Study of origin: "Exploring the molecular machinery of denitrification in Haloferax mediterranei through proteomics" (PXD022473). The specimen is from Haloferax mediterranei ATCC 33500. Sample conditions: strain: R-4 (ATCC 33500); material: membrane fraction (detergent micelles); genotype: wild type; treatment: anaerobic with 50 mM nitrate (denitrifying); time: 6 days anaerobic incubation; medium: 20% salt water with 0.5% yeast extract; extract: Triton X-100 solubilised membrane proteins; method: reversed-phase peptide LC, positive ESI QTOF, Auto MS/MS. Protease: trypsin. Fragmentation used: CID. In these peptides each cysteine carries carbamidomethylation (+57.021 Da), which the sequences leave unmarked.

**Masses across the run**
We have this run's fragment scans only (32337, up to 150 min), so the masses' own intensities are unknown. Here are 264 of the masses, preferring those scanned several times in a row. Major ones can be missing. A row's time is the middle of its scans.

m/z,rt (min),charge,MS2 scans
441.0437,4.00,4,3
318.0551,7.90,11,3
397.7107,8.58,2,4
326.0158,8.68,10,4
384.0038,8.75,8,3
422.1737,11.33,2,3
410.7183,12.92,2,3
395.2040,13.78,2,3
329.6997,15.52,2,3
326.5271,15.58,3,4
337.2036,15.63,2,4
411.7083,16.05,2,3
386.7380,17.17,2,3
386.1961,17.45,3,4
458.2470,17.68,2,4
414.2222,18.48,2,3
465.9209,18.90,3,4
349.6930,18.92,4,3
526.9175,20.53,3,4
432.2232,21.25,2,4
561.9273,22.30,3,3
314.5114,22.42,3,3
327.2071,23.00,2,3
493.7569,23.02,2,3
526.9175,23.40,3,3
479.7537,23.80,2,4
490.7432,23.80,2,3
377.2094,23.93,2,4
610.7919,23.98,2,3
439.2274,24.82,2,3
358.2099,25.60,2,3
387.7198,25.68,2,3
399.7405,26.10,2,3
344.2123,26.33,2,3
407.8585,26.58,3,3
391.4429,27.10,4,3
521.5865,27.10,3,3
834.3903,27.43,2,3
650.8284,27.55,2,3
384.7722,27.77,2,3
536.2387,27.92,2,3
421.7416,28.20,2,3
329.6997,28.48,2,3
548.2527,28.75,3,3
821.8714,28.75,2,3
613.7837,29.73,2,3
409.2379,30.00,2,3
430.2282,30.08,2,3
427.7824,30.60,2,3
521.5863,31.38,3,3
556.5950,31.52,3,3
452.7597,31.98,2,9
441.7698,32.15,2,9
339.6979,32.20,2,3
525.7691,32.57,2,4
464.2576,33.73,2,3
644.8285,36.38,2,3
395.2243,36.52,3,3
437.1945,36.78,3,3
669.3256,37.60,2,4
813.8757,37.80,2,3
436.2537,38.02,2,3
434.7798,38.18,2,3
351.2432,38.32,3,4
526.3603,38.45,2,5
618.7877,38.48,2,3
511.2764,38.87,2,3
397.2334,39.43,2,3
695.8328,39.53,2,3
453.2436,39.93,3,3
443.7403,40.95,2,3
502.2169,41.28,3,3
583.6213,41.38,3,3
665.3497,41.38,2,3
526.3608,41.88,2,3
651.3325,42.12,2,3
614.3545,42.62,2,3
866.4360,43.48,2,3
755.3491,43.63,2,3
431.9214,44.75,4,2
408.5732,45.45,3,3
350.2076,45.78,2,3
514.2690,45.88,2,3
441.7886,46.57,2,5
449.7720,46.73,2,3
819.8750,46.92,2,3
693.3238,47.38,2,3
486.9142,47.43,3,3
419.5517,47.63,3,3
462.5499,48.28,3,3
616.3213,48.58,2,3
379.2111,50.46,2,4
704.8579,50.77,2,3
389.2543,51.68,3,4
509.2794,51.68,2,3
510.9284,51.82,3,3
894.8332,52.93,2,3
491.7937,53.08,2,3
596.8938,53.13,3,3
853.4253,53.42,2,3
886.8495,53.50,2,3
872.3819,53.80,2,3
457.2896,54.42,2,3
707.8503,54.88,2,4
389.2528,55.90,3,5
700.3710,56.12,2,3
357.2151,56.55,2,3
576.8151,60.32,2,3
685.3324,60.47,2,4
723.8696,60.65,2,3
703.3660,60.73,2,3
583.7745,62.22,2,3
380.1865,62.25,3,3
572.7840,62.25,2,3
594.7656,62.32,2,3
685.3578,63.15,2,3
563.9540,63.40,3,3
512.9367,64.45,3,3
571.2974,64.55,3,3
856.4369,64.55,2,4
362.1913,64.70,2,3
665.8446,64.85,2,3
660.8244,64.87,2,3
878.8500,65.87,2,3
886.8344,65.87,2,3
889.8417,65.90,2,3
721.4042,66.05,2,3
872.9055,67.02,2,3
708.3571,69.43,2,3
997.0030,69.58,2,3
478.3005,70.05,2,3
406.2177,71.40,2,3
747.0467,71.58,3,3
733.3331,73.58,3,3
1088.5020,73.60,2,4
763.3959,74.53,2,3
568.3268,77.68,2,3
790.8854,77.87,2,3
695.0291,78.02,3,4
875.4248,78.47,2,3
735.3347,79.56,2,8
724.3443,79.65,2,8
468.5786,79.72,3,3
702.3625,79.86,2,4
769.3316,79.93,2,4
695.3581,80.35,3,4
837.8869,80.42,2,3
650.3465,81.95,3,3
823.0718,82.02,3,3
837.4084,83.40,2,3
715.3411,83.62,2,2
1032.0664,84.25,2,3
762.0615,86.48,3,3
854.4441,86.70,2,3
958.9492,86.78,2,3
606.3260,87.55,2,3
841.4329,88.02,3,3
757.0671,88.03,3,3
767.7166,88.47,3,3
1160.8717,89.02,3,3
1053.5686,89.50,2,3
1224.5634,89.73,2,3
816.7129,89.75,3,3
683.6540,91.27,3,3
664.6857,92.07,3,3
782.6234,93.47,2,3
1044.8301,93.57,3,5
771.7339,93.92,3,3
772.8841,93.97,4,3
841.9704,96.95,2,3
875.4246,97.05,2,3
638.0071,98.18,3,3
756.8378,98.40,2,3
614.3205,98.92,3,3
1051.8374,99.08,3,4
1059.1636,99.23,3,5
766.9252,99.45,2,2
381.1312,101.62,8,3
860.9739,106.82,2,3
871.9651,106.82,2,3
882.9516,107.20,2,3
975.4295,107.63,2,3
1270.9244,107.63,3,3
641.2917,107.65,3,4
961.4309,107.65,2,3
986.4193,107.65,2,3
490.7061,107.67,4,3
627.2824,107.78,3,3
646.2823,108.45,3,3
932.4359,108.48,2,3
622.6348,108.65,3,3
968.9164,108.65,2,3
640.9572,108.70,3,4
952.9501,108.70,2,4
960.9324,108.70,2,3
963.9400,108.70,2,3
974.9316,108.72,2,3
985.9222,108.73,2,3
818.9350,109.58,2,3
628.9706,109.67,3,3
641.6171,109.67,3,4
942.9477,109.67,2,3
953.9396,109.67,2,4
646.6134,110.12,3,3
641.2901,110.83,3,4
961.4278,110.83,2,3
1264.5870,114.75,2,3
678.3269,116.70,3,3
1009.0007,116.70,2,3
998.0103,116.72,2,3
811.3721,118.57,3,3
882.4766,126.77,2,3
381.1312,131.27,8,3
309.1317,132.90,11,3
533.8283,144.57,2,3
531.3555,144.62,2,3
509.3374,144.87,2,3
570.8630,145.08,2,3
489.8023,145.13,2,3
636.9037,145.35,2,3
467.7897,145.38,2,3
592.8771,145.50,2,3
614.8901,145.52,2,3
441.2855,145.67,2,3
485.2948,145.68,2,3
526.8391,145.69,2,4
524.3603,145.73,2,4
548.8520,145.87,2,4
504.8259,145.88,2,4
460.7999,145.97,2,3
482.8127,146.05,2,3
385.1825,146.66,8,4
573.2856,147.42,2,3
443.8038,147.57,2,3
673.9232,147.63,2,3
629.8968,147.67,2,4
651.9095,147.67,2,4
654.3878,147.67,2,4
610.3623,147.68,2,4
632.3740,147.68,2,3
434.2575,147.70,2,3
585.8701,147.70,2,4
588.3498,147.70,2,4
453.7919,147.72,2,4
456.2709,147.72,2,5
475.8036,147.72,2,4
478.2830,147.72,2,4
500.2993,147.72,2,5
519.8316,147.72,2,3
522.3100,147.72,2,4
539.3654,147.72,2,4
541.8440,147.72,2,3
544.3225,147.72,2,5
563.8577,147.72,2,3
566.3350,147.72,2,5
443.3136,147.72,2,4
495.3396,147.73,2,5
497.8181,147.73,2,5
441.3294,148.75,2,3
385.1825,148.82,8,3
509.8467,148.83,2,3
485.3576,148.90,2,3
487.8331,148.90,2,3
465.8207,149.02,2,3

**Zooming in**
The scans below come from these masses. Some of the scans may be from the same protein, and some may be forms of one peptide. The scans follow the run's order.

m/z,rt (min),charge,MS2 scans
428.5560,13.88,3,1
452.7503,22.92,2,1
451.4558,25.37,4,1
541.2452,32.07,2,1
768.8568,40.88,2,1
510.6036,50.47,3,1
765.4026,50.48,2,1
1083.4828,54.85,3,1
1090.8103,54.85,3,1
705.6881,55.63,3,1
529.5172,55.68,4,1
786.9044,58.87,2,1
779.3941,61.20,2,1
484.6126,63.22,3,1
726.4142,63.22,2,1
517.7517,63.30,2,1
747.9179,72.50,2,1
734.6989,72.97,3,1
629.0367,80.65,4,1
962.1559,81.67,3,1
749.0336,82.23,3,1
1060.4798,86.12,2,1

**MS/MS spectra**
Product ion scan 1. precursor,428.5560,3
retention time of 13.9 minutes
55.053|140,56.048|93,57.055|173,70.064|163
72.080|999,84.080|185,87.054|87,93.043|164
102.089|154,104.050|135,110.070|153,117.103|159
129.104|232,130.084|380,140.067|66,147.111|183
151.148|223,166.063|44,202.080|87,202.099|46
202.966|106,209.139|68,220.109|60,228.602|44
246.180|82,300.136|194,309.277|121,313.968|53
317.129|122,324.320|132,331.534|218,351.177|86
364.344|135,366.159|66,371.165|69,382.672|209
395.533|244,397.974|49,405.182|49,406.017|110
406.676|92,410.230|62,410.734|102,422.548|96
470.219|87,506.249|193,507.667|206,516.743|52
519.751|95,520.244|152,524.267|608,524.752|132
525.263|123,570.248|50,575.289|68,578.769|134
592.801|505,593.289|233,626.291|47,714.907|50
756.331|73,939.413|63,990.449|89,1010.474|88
Peaks accounted for: 147.111 = y1 +K, 246.180 = y2 +V, 524.267 = y9^2+, 592.801 = y10^2+ +H, 395.533 = y10^3+, 351.177 = b3 +VHN, 939.413 = b8, 519.751 = b9^2+ +V, 129.104 = y1-18, 130.084 = y1-17, 209.139 = a2, 422.548 = p-18^3+, 72.080 = imm V, 84.080 = imm K-17, 87.054 = imm N, 104.050 = imm M, 110.070 = imm H
Best hit: VHNDRGEMVVK
Estimated probability: 0.80
Also possible: something unlisted, 0.20
Source protein: Dimethyl sulfoxide reductase (dmsA, I3R6N6), if the peptide is right

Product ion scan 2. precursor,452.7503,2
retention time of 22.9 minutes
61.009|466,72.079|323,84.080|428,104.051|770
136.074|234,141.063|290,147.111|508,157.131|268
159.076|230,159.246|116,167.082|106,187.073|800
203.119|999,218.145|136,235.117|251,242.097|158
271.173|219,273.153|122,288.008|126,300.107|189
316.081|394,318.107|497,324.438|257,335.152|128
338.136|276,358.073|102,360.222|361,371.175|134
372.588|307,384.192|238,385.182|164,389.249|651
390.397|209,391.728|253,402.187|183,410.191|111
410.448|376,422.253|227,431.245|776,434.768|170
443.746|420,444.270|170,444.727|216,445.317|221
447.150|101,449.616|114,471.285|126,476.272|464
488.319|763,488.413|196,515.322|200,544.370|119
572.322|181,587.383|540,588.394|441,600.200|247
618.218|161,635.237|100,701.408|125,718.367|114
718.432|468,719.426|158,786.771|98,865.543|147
Peaks accounted for: 147.111 = y1 +K, 389.249 = y3 +K[+43.0058]A, 488.319 = y4 +V, 587.383 = y5 +V, 718.432 = y6 +M, 187.073 = b2 +GE, 318.107 = b3 +M, 471.285 = y4-17, 701.408 = y6-17, 300.107 = b3-18, 159.076 = a2, 443.746 = p-18^2+, 72.079 = imm V, 84.080 = imm K-17, 104.051 = imm M
Best hit: GEMVVK[+43.0058]AK
Estimated probability: 0.85
Also possible: something unlisted, 0.15
Source protein: Dimethyl sulfoxide reductase (dmsA, I3R6N6)

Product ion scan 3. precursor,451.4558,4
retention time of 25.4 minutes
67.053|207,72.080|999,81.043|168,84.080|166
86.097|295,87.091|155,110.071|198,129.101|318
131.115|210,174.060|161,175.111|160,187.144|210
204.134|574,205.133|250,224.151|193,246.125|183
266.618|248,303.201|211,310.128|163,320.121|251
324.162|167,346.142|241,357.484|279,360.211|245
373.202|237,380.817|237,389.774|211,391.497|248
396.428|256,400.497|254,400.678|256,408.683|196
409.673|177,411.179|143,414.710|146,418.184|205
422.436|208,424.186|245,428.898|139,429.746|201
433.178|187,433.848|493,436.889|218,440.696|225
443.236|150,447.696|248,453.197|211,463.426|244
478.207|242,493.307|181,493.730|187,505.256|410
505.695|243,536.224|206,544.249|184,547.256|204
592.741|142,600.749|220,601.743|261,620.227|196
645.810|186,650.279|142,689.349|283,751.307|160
Peaks accounted for: no ion series assigned
Best hit: not identified

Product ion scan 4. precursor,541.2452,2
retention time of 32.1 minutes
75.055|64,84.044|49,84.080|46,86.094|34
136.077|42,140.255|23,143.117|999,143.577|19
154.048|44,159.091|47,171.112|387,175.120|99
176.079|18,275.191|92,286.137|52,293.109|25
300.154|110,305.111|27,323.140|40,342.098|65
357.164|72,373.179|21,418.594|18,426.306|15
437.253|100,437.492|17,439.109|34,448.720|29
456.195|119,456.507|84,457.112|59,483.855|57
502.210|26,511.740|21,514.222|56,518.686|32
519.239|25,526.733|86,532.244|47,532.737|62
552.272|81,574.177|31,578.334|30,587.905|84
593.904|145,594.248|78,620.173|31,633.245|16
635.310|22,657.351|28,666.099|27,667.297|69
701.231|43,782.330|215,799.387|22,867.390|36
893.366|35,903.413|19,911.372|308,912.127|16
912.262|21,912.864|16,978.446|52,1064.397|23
Peaks accounted for: 175.120 = y1 +R, 437.253 = y3 +YV, 552.272 = y4 +D, 667.297 = y5 +D, 782.330 = y6 +D, 911.372 = y7 +E, 456.195 = y7^2+, 171.112 = b2 +GI, 300.154 = b3 +E, 893.366 = y7-18, 143.117 = a2, 532.244 = p-18^2+, 532.737 = p-17^2+, 84.044 = imm E-18, 86.094 = imm L/I, 136.077 = imm Y
Best hit: GIEDDDYVR
Estimated probability: 0.99
Also possible: none
Source protein: Dimethyl sulfoxide reductase (dmsA, I3R6N6)

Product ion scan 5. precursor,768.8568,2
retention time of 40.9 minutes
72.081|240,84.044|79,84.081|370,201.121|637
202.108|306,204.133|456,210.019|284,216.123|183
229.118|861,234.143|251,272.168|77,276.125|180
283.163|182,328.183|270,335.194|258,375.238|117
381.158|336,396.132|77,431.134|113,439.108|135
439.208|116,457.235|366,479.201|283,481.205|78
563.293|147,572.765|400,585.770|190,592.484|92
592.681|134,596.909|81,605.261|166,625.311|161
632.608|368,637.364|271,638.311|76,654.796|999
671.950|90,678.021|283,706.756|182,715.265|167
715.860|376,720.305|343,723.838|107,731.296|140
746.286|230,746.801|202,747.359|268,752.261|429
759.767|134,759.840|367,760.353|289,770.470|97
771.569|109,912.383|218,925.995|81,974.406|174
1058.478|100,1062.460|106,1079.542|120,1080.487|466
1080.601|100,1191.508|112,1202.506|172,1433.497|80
Peaks accounted for: 234.143 = y2 +SK, 335.194 = y3 +T, 563.293 = y5 +ID, 912.383 = y8 +PD[+21.9819]D, 1080.487 = y10 +PA, 605.261 = y11^2+ +E, 654.796 = y12^2+ +V, 229.118 = b2 +VE, 328.183 = b3 +V, 457.235 = b4 +E, 625.311 = b6 +PA, 974.406 = b9 +PD[+21.9819]D, 1202.506 = b11 +ID, 1062.460 = y10-18, 1191.508 = y11-18, 439.208 = b4-18, 201.121 = a2, 759.840 = p-18^2+, 760.353 = p-17^2+, 72.081 = imm V, 84.044 = imm E-18, 84.081 = imm K-17
Best hit: VEVEPAPDDIDTSK + a sodium ion in place of a proton (+21.982 Da) (site open)
Estimated probability: 0.90
Also possible: none
Source protein: Dimethyl sulfoxide reductase (dmsA, I3R6N6)

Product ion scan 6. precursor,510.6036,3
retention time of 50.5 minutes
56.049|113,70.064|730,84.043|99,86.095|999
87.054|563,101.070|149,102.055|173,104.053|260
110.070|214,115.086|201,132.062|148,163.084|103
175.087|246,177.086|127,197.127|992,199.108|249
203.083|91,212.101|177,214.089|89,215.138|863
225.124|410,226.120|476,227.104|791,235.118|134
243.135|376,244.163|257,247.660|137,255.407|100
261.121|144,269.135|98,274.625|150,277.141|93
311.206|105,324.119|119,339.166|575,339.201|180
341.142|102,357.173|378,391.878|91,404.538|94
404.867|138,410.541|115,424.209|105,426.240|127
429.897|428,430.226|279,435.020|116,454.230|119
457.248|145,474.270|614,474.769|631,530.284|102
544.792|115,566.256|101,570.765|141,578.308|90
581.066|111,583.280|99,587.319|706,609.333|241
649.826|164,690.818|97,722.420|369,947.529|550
Peaks accounted for: 244.163 = y2 +PK, 247.660 = y4^2+ +IH, 609.333 = y5 +D, 722.420 = y6 +L, 947.529 = y8 +PQ, 474.270 = y8^2+, 587.319 = y10^2+ +PE, 391.878 = y10^3+, 429.897 = y11^3+ +N, 243.135 = b2 +EI, 357.173 = b3 +N, 454.230 = b4 +P, 583.280 = b5 +E, 530.284 = y9-17^2+, 578.308 = y10-18^2+, 225.124 = b2-18, 339.166 = b3-18, 566.256 = b5-17, 102.055 = a1, 215.138 = a2, 199.108 = internal-PE-28, 212.101 = internal-NP, 226.120 = internal-PQ, 227.104 = internal-PE, 235.118 = internal-HP, 339.201 = internal-PQL, 70.064 = imm P, 86.095 = imm L/I, 101.070 = imm Q, 110.070 = imm H, 474.769 = y8^2+ M+1
Best hit: EINPEPQLDIHPK
Estimated probability: 0.99
Also possible: none
Source protein: Dimethyl sulfoxide reductase (dmsA, I3R6N6)

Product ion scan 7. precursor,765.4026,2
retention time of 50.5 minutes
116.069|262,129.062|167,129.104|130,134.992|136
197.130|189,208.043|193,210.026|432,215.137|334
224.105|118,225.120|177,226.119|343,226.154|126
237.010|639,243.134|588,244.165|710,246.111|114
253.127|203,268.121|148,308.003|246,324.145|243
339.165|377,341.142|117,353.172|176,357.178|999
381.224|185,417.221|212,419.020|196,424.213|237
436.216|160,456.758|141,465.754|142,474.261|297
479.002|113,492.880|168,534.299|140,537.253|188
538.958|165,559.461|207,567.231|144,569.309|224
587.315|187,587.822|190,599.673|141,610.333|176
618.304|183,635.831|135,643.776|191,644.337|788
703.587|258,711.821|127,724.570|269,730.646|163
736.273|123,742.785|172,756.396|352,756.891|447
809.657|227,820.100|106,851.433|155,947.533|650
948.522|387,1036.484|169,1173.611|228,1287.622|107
The same neutral mass as scan 6, at another charge and at about the same time. The peaks in common include that scan's b2, b3, y2, y8, y8^2+ and y10^2+.
Peaks accounted for: 244.165 = y2 +PK, 381.224 = y3 +H, 947.533 = y8, 474.261 = y8^2+, 1173.611 = y10 +PE, 587.315 = y10^2+, 644.337 = y11^2+ +N, 243.134 = b2 +EI, 357.178 = b3 +N, 1036.484 = b9, 226.154 = y2-18, 465.754 = y8-17^2+, 635.831 = y11-17^2+, 225.120 = b2-18, 339.165 = b3-18, 436.216 = b4-18, 215.137 = a2, 756.396 = p-18^2+, 756.891 = p-17^2+, 226.119 = internal-PQ, 587.822 = y10^2+ M+1
Best hit: EINPEPQLDIHPK
Estimated probability: 0.99
Also possible: none
Source protein: Dimethyl sulfoxide reductase (dmsA, I3R6N6)

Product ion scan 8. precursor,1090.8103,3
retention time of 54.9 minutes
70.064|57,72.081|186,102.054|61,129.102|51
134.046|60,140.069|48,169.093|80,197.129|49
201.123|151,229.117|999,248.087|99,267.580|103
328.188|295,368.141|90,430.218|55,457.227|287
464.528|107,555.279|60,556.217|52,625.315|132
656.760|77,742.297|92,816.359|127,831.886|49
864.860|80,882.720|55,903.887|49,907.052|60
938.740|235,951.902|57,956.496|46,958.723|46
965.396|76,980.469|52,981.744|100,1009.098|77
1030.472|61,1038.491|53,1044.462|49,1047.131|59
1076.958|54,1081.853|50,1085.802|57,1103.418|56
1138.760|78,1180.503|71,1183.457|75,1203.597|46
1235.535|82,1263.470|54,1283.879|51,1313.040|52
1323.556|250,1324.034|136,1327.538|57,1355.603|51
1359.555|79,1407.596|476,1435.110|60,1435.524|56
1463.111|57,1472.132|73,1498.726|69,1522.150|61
Peaks accounted for: 134.046 = y1 +D, 248.087 = y3 +GG, 951.902 = y20^2+, 1323.556 = y27^2+, 1407.596 = y29^2+ +PA, 1472.132 = y30^2+ +E, 981.744 = y30^3+, 229.117 = b2 +VE, 328.188 = b3 +V, 457.227 = b4 +E, 625.315 = b6 +PA, 1044.462 = b19^2+, 1463.111 = y30-18^2+, 201.123 = a2, 70.064 = imm P, 72.081 = imm V, 102.054 = imm E
Best hit: VEVEPAPDDIDTSKYEGNQPTGADASSAGVGGD with a sodium ion in place of a proton (+21.982 Da); the site is not settled
Estimated probability: 0.40
Also possible: something unlisted, 0.60
Source protein: Dimethyl sulfoxide reductase (dmsA, I3R6N6), if the peptide is right

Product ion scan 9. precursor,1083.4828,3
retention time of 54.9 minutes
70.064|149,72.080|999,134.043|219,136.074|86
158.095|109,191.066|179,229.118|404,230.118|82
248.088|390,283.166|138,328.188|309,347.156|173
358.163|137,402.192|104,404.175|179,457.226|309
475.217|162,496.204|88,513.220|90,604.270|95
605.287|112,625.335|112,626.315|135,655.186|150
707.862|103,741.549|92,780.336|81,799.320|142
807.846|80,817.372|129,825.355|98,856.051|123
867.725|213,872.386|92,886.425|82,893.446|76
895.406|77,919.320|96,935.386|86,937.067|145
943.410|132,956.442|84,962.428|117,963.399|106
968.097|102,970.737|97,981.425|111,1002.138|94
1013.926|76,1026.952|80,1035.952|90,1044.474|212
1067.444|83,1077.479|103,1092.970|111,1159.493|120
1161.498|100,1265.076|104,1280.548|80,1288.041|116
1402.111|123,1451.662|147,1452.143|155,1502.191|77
Relative to scan 5, this peptide measures about 1711.73 Da heavier. Shared peaks include scan 5's b2, b3 and b4.
Peaks accounted for: 134.043 = y1 +D, 191.066 = y2 +G, 248.088 = y3 +G, 347.156 = y4 +V, 404.175 = y5 +G, 475.217 = y6 +A, 963.399 = y12, 1161.498 = y14 +PT, 229.118 = b2 +VE, 328.188 = b3 +V, 457.226 = b4 +E, 1044.474 = b19^2+, 1265.076 = b24^2+, 1451.662 = b29^2+, 1452.143 = y30-18^2+, 1035.952 = b19-17^2+, 1077.479 = p-18^3+, 358.163 = internal-EVE, 496.204 = internal-PAPDD, 70.064 = imm P, 72.080 = imm V, 136.074 = imm Y
Best hit: VEVEPAPDDIDTSKYEGNQPTGADASSAGVGGD
Estimated probability: 0.90
Also possible: none
Source protein: Dimethyl sulfoxide reductase (dmsA, I3R6N6)

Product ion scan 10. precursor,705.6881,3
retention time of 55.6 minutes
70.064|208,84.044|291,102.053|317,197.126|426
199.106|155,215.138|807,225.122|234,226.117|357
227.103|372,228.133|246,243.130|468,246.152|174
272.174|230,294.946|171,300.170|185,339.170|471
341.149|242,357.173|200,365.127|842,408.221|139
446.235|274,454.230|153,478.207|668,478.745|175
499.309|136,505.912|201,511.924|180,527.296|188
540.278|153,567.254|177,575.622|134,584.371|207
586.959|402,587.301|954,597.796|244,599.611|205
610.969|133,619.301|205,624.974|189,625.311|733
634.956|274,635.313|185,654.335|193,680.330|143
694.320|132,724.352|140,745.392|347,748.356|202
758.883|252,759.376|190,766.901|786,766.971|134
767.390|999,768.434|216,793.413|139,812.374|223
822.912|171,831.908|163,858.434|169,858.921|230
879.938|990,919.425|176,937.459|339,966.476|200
Against scan 7, the neutral mass is about 585.25 Da heavier. Recurring here: scan 7's b2 and b3. Shifted by that mass, divided by the ion's charge: that scan's y3 to 966.476 (y8 here), y8^2+ to 766.901 (y13^2+ here), y10^2+ to 879.938 (y15^2+ here).
Peaks accounted for: 246.152 = y2 +AR, 446.235 = y4 +AE, 966.476 = y8, 540.278 = y9^2+ +I, 597.796 = y10^2+ +D, 654.335 = y11^2+ +L, 766.901 = y13^2+ +PQ, 879.938 = y15^2+ +PE, 586.959 = y15^3+, 624.974 = y16^3+ +N, 243.130 = b2 +EI, 357.173 = b3 +N, 454.230 = b4 +P, 680.330 = b6 +EP, 812.374 = y7-17, 822.912 = y14-17^2+, 225.122 = b2-18, 339.170 = b3-18, 635.313 = b11-17^2+, 102.053 = a1, 215.138 = a2, 70.064 = imm P, 84.044 = imm E-18
Best hit: EINPEPQLDIHPK[+43.0058]DAEAR
Estimated probability: 0.85
Also possible: something unlisted, 0.15
Source protein: Dimethyl sulfoxide reductase (dmsA, I3R6N6)

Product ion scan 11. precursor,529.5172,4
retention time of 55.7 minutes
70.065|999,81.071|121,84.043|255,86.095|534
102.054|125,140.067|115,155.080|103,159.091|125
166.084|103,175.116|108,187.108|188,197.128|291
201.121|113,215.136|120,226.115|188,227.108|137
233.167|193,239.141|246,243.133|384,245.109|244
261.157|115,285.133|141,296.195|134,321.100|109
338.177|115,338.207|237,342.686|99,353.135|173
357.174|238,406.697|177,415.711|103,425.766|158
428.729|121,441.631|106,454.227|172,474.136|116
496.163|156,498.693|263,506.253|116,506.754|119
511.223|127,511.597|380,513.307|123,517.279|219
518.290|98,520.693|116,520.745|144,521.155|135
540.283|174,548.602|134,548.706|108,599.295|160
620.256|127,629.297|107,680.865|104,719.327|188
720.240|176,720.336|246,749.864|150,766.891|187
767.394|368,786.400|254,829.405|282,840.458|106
Same neutral mass and time as scan 10, whose b2, b3, b4, y9^2+ and y13^2+ recur. So this is probably the same peptide, although on its own this scan gives no match.
Peaks accounted for: no ion series assigned
Best hit: not identified

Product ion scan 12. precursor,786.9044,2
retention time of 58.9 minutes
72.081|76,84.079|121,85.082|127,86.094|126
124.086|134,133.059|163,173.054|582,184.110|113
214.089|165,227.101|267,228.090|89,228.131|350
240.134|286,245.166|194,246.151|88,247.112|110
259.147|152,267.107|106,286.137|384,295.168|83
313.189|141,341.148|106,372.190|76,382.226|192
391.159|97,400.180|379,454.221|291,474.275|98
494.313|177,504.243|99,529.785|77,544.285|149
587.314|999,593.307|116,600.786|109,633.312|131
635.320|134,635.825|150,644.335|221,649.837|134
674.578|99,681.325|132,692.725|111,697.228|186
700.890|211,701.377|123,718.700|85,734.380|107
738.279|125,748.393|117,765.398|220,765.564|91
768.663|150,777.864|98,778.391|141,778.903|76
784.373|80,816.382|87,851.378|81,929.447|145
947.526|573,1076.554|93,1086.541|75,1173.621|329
Against scan 7, the neutral mass is about 43.00 Da heavier. Recurring here: that scan's y8, y10, y10^2+ and y11^2+. Shifted by that mass: scan 7's b2 to 286.137, b3 to 400.180.
Peaks accounted for: 494.313 = y4, 947.526 = y8, 474.275 = y8^2+, 1076.554 = y9 +E, 1173.621 = y10 +P, 587.314 = y10^2+, 644.335 = y11^2+ +N, 173.054 = b1 +[+43.0058]-E, 286.137 = b2 +I, 400.180 = b3 +N, 851.378 = b7, 529.785 = y9-18^2+, 635.320 = y11-18^2+, 635.825 = y11-17^2+, 372.190 = a3, 778.391 = p-17^2+, 227.101 = internal-PE, 228.131 = internal-IN, 84.079 = imm K-17, 86.094 = imm L/I
Best hit: [+43.0058]-EINPEPQLDIHPK
Estimated probability: 0.90
Also possible: none
Source protein: Dimethyl sulfoxide reductase (dmsA, I3R6N6)

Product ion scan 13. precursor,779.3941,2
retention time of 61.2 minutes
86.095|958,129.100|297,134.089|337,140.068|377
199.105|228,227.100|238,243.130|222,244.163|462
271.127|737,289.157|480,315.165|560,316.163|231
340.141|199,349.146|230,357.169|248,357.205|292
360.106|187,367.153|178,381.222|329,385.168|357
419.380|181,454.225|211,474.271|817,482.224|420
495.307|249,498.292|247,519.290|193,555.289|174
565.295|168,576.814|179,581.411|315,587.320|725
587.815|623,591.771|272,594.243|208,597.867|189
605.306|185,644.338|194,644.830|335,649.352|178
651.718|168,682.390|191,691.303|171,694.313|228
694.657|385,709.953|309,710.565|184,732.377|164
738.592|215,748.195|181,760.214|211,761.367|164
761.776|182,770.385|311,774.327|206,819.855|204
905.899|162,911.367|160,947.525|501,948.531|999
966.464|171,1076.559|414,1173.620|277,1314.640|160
Against scan 7, the neutral mass is about 27.98 Da heavier. Shared peaks include scan 7's y2, y3, y8, y8^2+, y10, y10^2+ and y11^2+. Shifted by that mass: that scan's b3 to 385.168.
Peaks accounted for: 244.163 = y2 +PK, 381.222 = y3 +H, 947.525 = y8, 474.271 = y8^2+, 1076.559 = y9 +E, 1173.620 = y10 +P, 587.320 = y10^2+, 644.338 = y11^2+ +N, 271.127 = b2 +[+27.9949]-EI, 385.168 = b3 +N, 482.224 = b4 +P, 1314.640 = b11, 129.100 = y1-18, 367.153 = b3-18, 594.243 = b5-17, 691.303 = b6-17, 243.130 = a2, 357.169 = a3, 454.225 = a4, 770.385 = p-18^2+, 565.295 = internal-PEPQL, 86.095 = imm L/I
Best hit: [+27.9949]-EINPEPQLDIHPK
Estimated probability: 0.70
Also possible: something unlisted, 0.30
Source protein: Dimethyl sulfoxide reductase (dmsA, I3R6N6), if the peptide is right

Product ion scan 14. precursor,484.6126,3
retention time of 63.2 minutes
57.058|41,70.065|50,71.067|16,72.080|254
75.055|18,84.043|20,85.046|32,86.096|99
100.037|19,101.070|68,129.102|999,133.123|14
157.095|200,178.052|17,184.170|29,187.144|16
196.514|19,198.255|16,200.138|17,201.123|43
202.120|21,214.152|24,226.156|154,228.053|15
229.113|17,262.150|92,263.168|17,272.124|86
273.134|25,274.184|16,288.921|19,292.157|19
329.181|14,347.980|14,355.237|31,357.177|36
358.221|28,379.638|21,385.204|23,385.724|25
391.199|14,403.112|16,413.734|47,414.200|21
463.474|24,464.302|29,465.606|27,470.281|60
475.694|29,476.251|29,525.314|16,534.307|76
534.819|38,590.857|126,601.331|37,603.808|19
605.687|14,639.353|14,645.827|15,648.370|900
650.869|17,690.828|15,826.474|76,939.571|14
Peaks accounted for: 262.150 = y2 +SR, 391.199 = y3 +E, 601.331 = y5 +PI, 826.474 = y7 +PK, 939.571 = y8 +L, 470.281 = y8^2+, 534.307 = y9^2+ +Q, 590.857 = y10^2+ +L, 648.370 = y11^2+ +D, 465.606 = y12^3+ +V, 157.095 = b2 +GV, 272.124 = b3 +D, 385.204 = b4 +L, 639.353 = b12^2+, 525.314 = y9-18^2+, 129.102 = a2, 226.156 = internal-PK, 357.177 = internal-DLQ, 70.065 = imm P, 72.080 = imm V, 84.043 = imm E-18, 86.096 = imm L/I, 101.070 = imm Q
Best hit: GVDLQLPKPIESR
Estimated probability: 0.99
Also possible: none
Source protein: Dimethyl sulfoxide reductase (dmsA, I3R6N6)

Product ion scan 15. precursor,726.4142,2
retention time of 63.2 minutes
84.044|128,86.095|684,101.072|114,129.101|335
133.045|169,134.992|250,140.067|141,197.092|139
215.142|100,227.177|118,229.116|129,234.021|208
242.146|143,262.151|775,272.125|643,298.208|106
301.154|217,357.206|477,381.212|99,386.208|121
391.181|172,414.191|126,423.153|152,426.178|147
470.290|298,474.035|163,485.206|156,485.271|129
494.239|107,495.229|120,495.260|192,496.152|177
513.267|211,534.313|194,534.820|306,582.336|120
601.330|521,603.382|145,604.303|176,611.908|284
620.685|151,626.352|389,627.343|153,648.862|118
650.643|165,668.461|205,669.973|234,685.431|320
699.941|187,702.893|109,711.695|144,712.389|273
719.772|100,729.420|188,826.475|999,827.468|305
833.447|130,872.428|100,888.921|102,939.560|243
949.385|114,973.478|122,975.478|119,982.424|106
The same neutral mass as scan 14, in a different charge state and at about the same time. The peaks in common include that scan's b3, y2, y5, y7, y8, y8^2+ and y9^2+.
Peaks accounted for: 262.151 = y2 +SR, 601.330 = y5 +PIE, 729.420 = y6 +K, 826.475 = y7 +P, 939.560 = y8 +L, 470.290 = y8^2+, 534.313 = y9^2+ +Q, 272.125 = b3 +GVD, 513.267 = b5 +LQ, 626.352 = b6 +L, 712.389 = y6-17, 582.336 = y10-17^2+, 495.260 = b5-18, 129.101 = a2, 485.271 = a5, 229.116 = internal-DL, 84.044 = imm E-18, 86.095 = imm L/I, 101.072 = imm Q
Best hit: GVDLQLPKPIESR
Estimated probability: 0.99
Also possible: none
Source protein: Dimethyl sulfoxide reductase (dmsA, I3R6N6)

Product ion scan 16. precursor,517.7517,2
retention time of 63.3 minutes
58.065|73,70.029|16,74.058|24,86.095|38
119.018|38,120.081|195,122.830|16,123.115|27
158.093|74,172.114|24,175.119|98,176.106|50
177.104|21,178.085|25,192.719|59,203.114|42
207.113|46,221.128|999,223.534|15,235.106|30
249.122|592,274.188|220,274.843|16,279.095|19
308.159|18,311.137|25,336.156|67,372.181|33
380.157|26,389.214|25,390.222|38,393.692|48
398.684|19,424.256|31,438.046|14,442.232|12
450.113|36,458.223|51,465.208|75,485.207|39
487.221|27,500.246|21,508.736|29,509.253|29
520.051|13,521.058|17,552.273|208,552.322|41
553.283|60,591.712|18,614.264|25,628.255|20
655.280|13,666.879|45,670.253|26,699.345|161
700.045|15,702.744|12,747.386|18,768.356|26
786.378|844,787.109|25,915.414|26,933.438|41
Peaks accounted for: 175.119 = y1 +R, 274.188 = y2 +V, 389.214 = y3 +D, 552.273 = y4 +Y, 699.345 = y5 +F, 786.378 = y6 +S, 393.692 = y6^2+, 933.438 = y7 +F, 249.122 = b2 +TF, 336.156 = b3 +S, 158.093 = y1-17, 372.181 = y3-17, 768.356 = y6-18, 458.223 = y7-18^2+, 465.208 = b4-18, 221.128 = a2, 308.159 = a3, 207.113 = internal-FS-28, 235.106 = internal-FS, 311.137 = internal-FY, 120.081 = imm F
Best hit: TFSFYDVR
Estimated probability: 0.99
Also possible: none
Source protein: Dimethyl sulfoxide reductase (dmsA, I3R6N6)

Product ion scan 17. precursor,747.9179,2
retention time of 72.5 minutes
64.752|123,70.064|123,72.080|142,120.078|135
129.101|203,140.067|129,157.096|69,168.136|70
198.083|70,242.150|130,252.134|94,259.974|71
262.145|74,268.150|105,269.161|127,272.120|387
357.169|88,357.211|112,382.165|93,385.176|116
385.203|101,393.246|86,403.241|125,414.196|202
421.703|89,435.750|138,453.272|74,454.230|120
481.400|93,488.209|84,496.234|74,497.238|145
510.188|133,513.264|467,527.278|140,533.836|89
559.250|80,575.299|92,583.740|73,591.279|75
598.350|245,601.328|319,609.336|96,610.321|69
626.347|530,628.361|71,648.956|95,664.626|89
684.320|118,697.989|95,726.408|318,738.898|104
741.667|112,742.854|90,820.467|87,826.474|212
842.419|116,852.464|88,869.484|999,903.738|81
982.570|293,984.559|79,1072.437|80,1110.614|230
Against scan 14, the neutral mass is about 43.01 Da heavier. The peaks in common include that scan's b2, b3, b4, y2 and y5. Moved by the same mass: scan 14's y7 to 869.484, y8 to 982.570.
Peaks accounted for: 262.145 = y2 +SR, 601.328 = y5 +PIE, 869.484 = y7 +PK[+43.0058], 982.570 = y8 +L, 1110.614 = y9 +Q, 157.096 = b2 +GV, 272.120 = b3 +D, 385.203 = b4 +L, 513.264 = b5 +Q, 626.347 = b6 +L, 852.464 = y7-17, 496.234 = b5-17, 609.336 = b6-17, 129.101 = a2, 357.211 = a4, 598.350 = a6, 738.898 = p-18^2+, 242.150 = internal-LQ, 269.161 = internal-PK[+43.0058], 70.064 = imm P, 72.080 = imm V
Best hit: GVDLQLPK[+43.0058]PIESR
Estimated probability: 0.90
Also possible: none
Source protein: Dimethyl sulfoxide reductase (dmsA, I3R6N6)

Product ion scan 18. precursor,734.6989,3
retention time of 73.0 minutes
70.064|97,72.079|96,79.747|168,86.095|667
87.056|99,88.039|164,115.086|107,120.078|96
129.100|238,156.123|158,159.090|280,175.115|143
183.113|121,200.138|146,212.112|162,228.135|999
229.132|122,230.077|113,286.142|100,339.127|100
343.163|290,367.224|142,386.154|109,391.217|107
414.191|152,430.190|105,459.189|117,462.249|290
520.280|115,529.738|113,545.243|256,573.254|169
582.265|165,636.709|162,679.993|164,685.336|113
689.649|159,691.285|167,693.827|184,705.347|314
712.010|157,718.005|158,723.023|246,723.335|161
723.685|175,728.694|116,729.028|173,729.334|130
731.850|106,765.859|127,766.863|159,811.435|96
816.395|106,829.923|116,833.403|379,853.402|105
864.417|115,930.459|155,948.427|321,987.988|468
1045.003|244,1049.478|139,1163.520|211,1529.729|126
Peaks accounted for: 462.249 = y3 +WTR, 705.347 = y5 +GW, 833.403 = y6 +Q, 948.427 = y7 +D, 1049.478 = y8 +T, 1163.520 = y9 +N, 582.265 = y9^2+, 1529.729 = y13, 930.459 = y16^2+ +AMK, 987.988 = y17^2+ +D, 1045.003 = y18^2+ +N, 228.135 = b2 +LN, 343.163 = b3 +D, 414.191 = b4 +A, 545.243 = b5 +M, 520.280 = b10^2+, 685.336 = b13^2+ +NTD, 816.395 = y6-17, 573.254 = y9-18^2+, 200.138 = a2, 728.694 = p-18^3+, 729.028 = p-17^3+, 230.077 = internal-ND, 430.190 = internal-VNTD, 70.064 = imm P, 72.079 = imm V, 86.095 = imm L/I, 87.056 = imm N, 88.039 = imm D, 159.090 = imm W
Best hit: LNDAMKPGLVNTDQGWWTR
Estimated probability: 0.99
Also possible: none
Source protein: Dimethyl sulfoxide reductase (dmsA, I3R6N6)

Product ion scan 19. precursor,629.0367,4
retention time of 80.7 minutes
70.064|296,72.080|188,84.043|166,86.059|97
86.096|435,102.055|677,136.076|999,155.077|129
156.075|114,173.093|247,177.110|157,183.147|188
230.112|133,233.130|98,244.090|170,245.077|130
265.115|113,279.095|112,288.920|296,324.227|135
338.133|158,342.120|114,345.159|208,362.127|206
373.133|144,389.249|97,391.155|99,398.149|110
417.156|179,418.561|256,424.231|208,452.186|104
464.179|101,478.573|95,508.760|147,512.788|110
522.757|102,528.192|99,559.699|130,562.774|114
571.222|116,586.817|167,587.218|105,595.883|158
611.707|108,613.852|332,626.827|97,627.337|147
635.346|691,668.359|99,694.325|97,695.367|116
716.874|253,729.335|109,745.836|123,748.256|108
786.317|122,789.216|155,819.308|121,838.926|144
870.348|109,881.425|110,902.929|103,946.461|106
Peaks accounted for: 668.359 = y5, 946.461 = y7 +FM, 586.817 = y9^2+ +LI, 635.346 = y10^2+ +P, 716.874 = y11^2+ +Y, 838.926 = y13^2+ +DE, 902.929 = y15^2+ +GA, 173.093 = b2 +TA, 417.156 = b4 +ED, 626.827 = y10-17^2+, 819.308 = b8-18, 244.090 = internal-GAD, 324.227 = internal-PLI, 373.133 = internal-EGAD, 70.064 = imm P, 84.043 = imm E-18, 86.096 = imm L/I, 102.055 = imm E, 136.076 = imm Y
Best hit: TAEDYEGADEYPLIFMQK[+43.0058]HGR
Estimated probability: 0.30
Also possible: something unlisted, 0.70
Source protein: Dimethyl sulfoxide reductase (dmsA, I3R6N6), if the peptide is right

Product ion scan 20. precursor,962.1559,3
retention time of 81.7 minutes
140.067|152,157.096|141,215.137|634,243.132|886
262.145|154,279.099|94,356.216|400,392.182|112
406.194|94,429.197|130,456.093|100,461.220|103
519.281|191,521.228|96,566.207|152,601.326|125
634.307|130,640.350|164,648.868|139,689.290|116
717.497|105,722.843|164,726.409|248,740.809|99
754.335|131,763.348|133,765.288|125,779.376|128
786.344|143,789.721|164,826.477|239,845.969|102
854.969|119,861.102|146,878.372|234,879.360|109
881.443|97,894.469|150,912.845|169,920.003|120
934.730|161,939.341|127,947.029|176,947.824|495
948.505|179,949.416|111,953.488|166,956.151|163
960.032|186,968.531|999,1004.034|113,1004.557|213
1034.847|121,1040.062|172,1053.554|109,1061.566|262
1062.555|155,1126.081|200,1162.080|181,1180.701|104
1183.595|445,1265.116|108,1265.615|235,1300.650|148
Peaks accounted for: 601.326 = y5, 826.477 = y7 +PK, 1180.701 = y10 +LQL, 726.409 = y13^2+ +GVD, 920.003 = y16^2+ +SEK[+43.0058], 968.531 = y17^2+ +P, 1004.034 = y18^2+ +A, 1061.566 = y19^2+ +D, 1126.081 = y20^2+ +E, 1183.595 = y21^2+ +D, 1265.116 = y22^2+ +Y, 881.443 = y23^3+ +L, 243.132 = b2 +IE, 356.216 = b3 +L, 519.281 = b4 +Y, 634.307 = b5 +D, 763.348 = b6 +E, 878.372 = b7 +D, 949.416 = b8 +A, 960.032 = y17-17^2+, 215.137 = a2, 956.151 = p-18^3+, 157.096 = internal-GV, 279.099 = internal-YD, 392.182 = internal-LYD, 406.194 = internal-ELY, 1265.615 = y22^2+ M+1
Best hit: IELYDEDAPSEK[+43.0058]GVDLQLPKPIESR
Estimated probability: 0.80
Also possible: something unlisted, 0.20
Source protein: Dimethyl sulfoxide reductase (dmsA, I3R6N6), if the peptide is right

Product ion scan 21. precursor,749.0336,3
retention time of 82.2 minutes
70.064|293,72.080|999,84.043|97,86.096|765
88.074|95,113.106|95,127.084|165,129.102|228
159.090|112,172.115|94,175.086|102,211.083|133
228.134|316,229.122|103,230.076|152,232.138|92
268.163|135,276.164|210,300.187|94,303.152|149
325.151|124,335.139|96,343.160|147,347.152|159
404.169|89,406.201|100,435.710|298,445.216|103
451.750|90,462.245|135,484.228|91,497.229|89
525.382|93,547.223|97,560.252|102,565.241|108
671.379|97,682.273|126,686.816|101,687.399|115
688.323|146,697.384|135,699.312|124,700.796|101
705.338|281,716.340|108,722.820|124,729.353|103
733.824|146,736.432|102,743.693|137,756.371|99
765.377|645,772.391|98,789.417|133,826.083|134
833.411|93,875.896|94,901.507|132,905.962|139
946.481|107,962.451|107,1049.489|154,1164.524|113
Relative to scan 18, this peptide measures about 43.00 Da heavier. Recurring here: that scan's b2, b3, y3, y5, y6 and y8.
Peaks accounted for: 276.164 = y2 +TR, 462.245 = y3 +W, 705.338 = y5 +GW, 833.411 = y6 +Q, 1049.489 = y8 +TD, 765.377 = y13^2+, 228.134 = b2 +LN, 343.160 = b3 +D, 716.340 = b6 +AMK[+43.0058], 435.710 = b8^2+ +PG, 445.216 = y3-17, 688.323 = y5-17, 756.371 = y13-18^2+, 325.151 = b3-18, 699.312 = b6-17, 230.076 = internal-ND, 268.163 = internal-PGL, 70.064 = imm P, 72.080 = imm V, 86.096 = imm L/I, 159.090 = imm W
Best hit: LNDAMK[+43.0058]PGLVNTDQGWWTR
Estimated probability: 0.90
Also possible: none
Source protein: Dimethyl sulfoxide reductase (dmsA, I3R6N6)

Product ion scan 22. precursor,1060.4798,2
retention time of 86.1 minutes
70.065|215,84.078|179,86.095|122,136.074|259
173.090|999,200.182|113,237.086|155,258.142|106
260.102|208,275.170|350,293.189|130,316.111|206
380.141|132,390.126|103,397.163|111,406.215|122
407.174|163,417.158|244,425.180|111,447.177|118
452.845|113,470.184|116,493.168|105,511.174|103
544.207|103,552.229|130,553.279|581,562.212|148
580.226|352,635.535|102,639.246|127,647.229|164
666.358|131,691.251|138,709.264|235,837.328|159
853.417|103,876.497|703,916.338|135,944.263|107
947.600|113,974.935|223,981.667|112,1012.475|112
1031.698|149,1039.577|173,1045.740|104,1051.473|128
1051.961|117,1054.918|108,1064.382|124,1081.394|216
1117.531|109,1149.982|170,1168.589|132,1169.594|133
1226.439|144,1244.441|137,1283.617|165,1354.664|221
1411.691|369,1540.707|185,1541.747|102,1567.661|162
Peaks accounted for: 275.170 = y2 +QK, 406.215 = y3 +M, 553.279 = y4 +F, 666.358 = y5 +I, 876.497 = y7 +PL, 1039.577 = y8 +Y, 1168.589 = y9 +E, 1283.617 = y10 +D, 1354.664 = y11 +A, 1411.691 = y12 +G, 1540.707 = y13 +E, 173.090 = b2 +TA, 417.158 = b4 +ED, 580.226 = b5 +Y, 709.264 = b6 +E, 837.328 = b8 +GA, 1081.394 = b10 +DE, 1244.441 = b11 +Y, 1567.661 = b14 +PLI, 258.142 = y2-17, 562.212 = b5-18, 691.251 = b6-18, 1226.439 = b11-18, 552.229 = a5, 1051.473 = p-18^2+, 1051.961 = p-17^2+, 316.111 = internal-AED, 407.174 = internal-FMQ, 70.065 = imm P, 86.095 = imm L/I, 136.074 = imm Y, 1169.594 = y9 M+1
Best hit: TAEDYEGADEYPLIFMQK
Estimated probability: 0.99
Also possible: none
Source protein: Dimethyl sulfoxide reductase (dmsA, I3R6N6)

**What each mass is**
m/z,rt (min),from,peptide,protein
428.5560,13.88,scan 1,VHNDRGEMVVK (uncertain),"dmsA, if the peptide is right"
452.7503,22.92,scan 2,GEMVVK[+43.0058]AK,dmsA
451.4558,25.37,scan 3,unknown,-
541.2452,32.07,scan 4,GIEDDDYVR,dmsA
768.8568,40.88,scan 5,VEVEPAPDDIDTSK + a sodium ion in place of a proton (+21.982 Da) (site open),dmsA
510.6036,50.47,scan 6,EINPEPQLDIHPK,dmsA
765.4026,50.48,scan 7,EINPEPQLDIHPK,dmsA
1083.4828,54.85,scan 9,VEVEPAPDDIDTSKYEGNQPTGADASSAGVGGD,dmsA
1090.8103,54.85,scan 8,VEVEPAPDDIDTSKYEGNQPTGADASSAGVGGD with a sodium ion in place of a proton (+21.982 Da) (unlocalised) (only a guess),"dmsA, if the peptide is right"
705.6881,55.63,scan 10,EINPEPQLDIHPK[+43.0058]DAEAR,dmsA
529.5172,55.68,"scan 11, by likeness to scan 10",EINPEPQLDIHPK[+43.0058]DAEAR,dmsA
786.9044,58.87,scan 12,[+43.0058]-EINPEPQLDIHPK,dmsA
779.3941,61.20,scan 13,[+27.9949]-EINPEPQLDIHPK (uncertain),"dmsA, if the peptide is right"
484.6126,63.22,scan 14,GVDLQLPKPIESR,dmsA
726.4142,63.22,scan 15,GVDLQLPKPIESR,dmsA
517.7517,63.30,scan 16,TFSFYDVR,dmsA
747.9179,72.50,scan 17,GVDLQLPK[+43.0058]PIESR,dmsA
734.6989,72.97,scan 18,LNDAMKPGLVNTDQGWWTR,dmsA
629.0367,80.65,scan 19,TAEDYEGADEYPLIFMQK[+43.0058]HGR (only a guess),"dmsA, if the peptide is right"
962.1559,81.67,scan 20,IELYDEDAPSEK[+43.0058]GVDLQLPKPIESR (uncertain),"dmsA, if the peptide is right"
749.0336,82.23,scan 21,LNDAMK[+43.0058]PGLVNTDQGWWTR,dmsA
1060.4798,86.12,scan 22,TAEDYEGADEYPLIFMQK,dmsA

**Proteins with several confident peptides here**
- Scans 2, 4, 5, 6, 7, 9, 10, 12, 14, 15, 16, 17, 18, 21 and 22: 10 peptides of Dimethyl sulfoxide reductase (dmsA, I3R6N6). These scans cover residues 662-692, 710-736, 742-768 and 789-829 of its 829 residues. Scans 1, 8, 13, 19 and 20 may belong here too.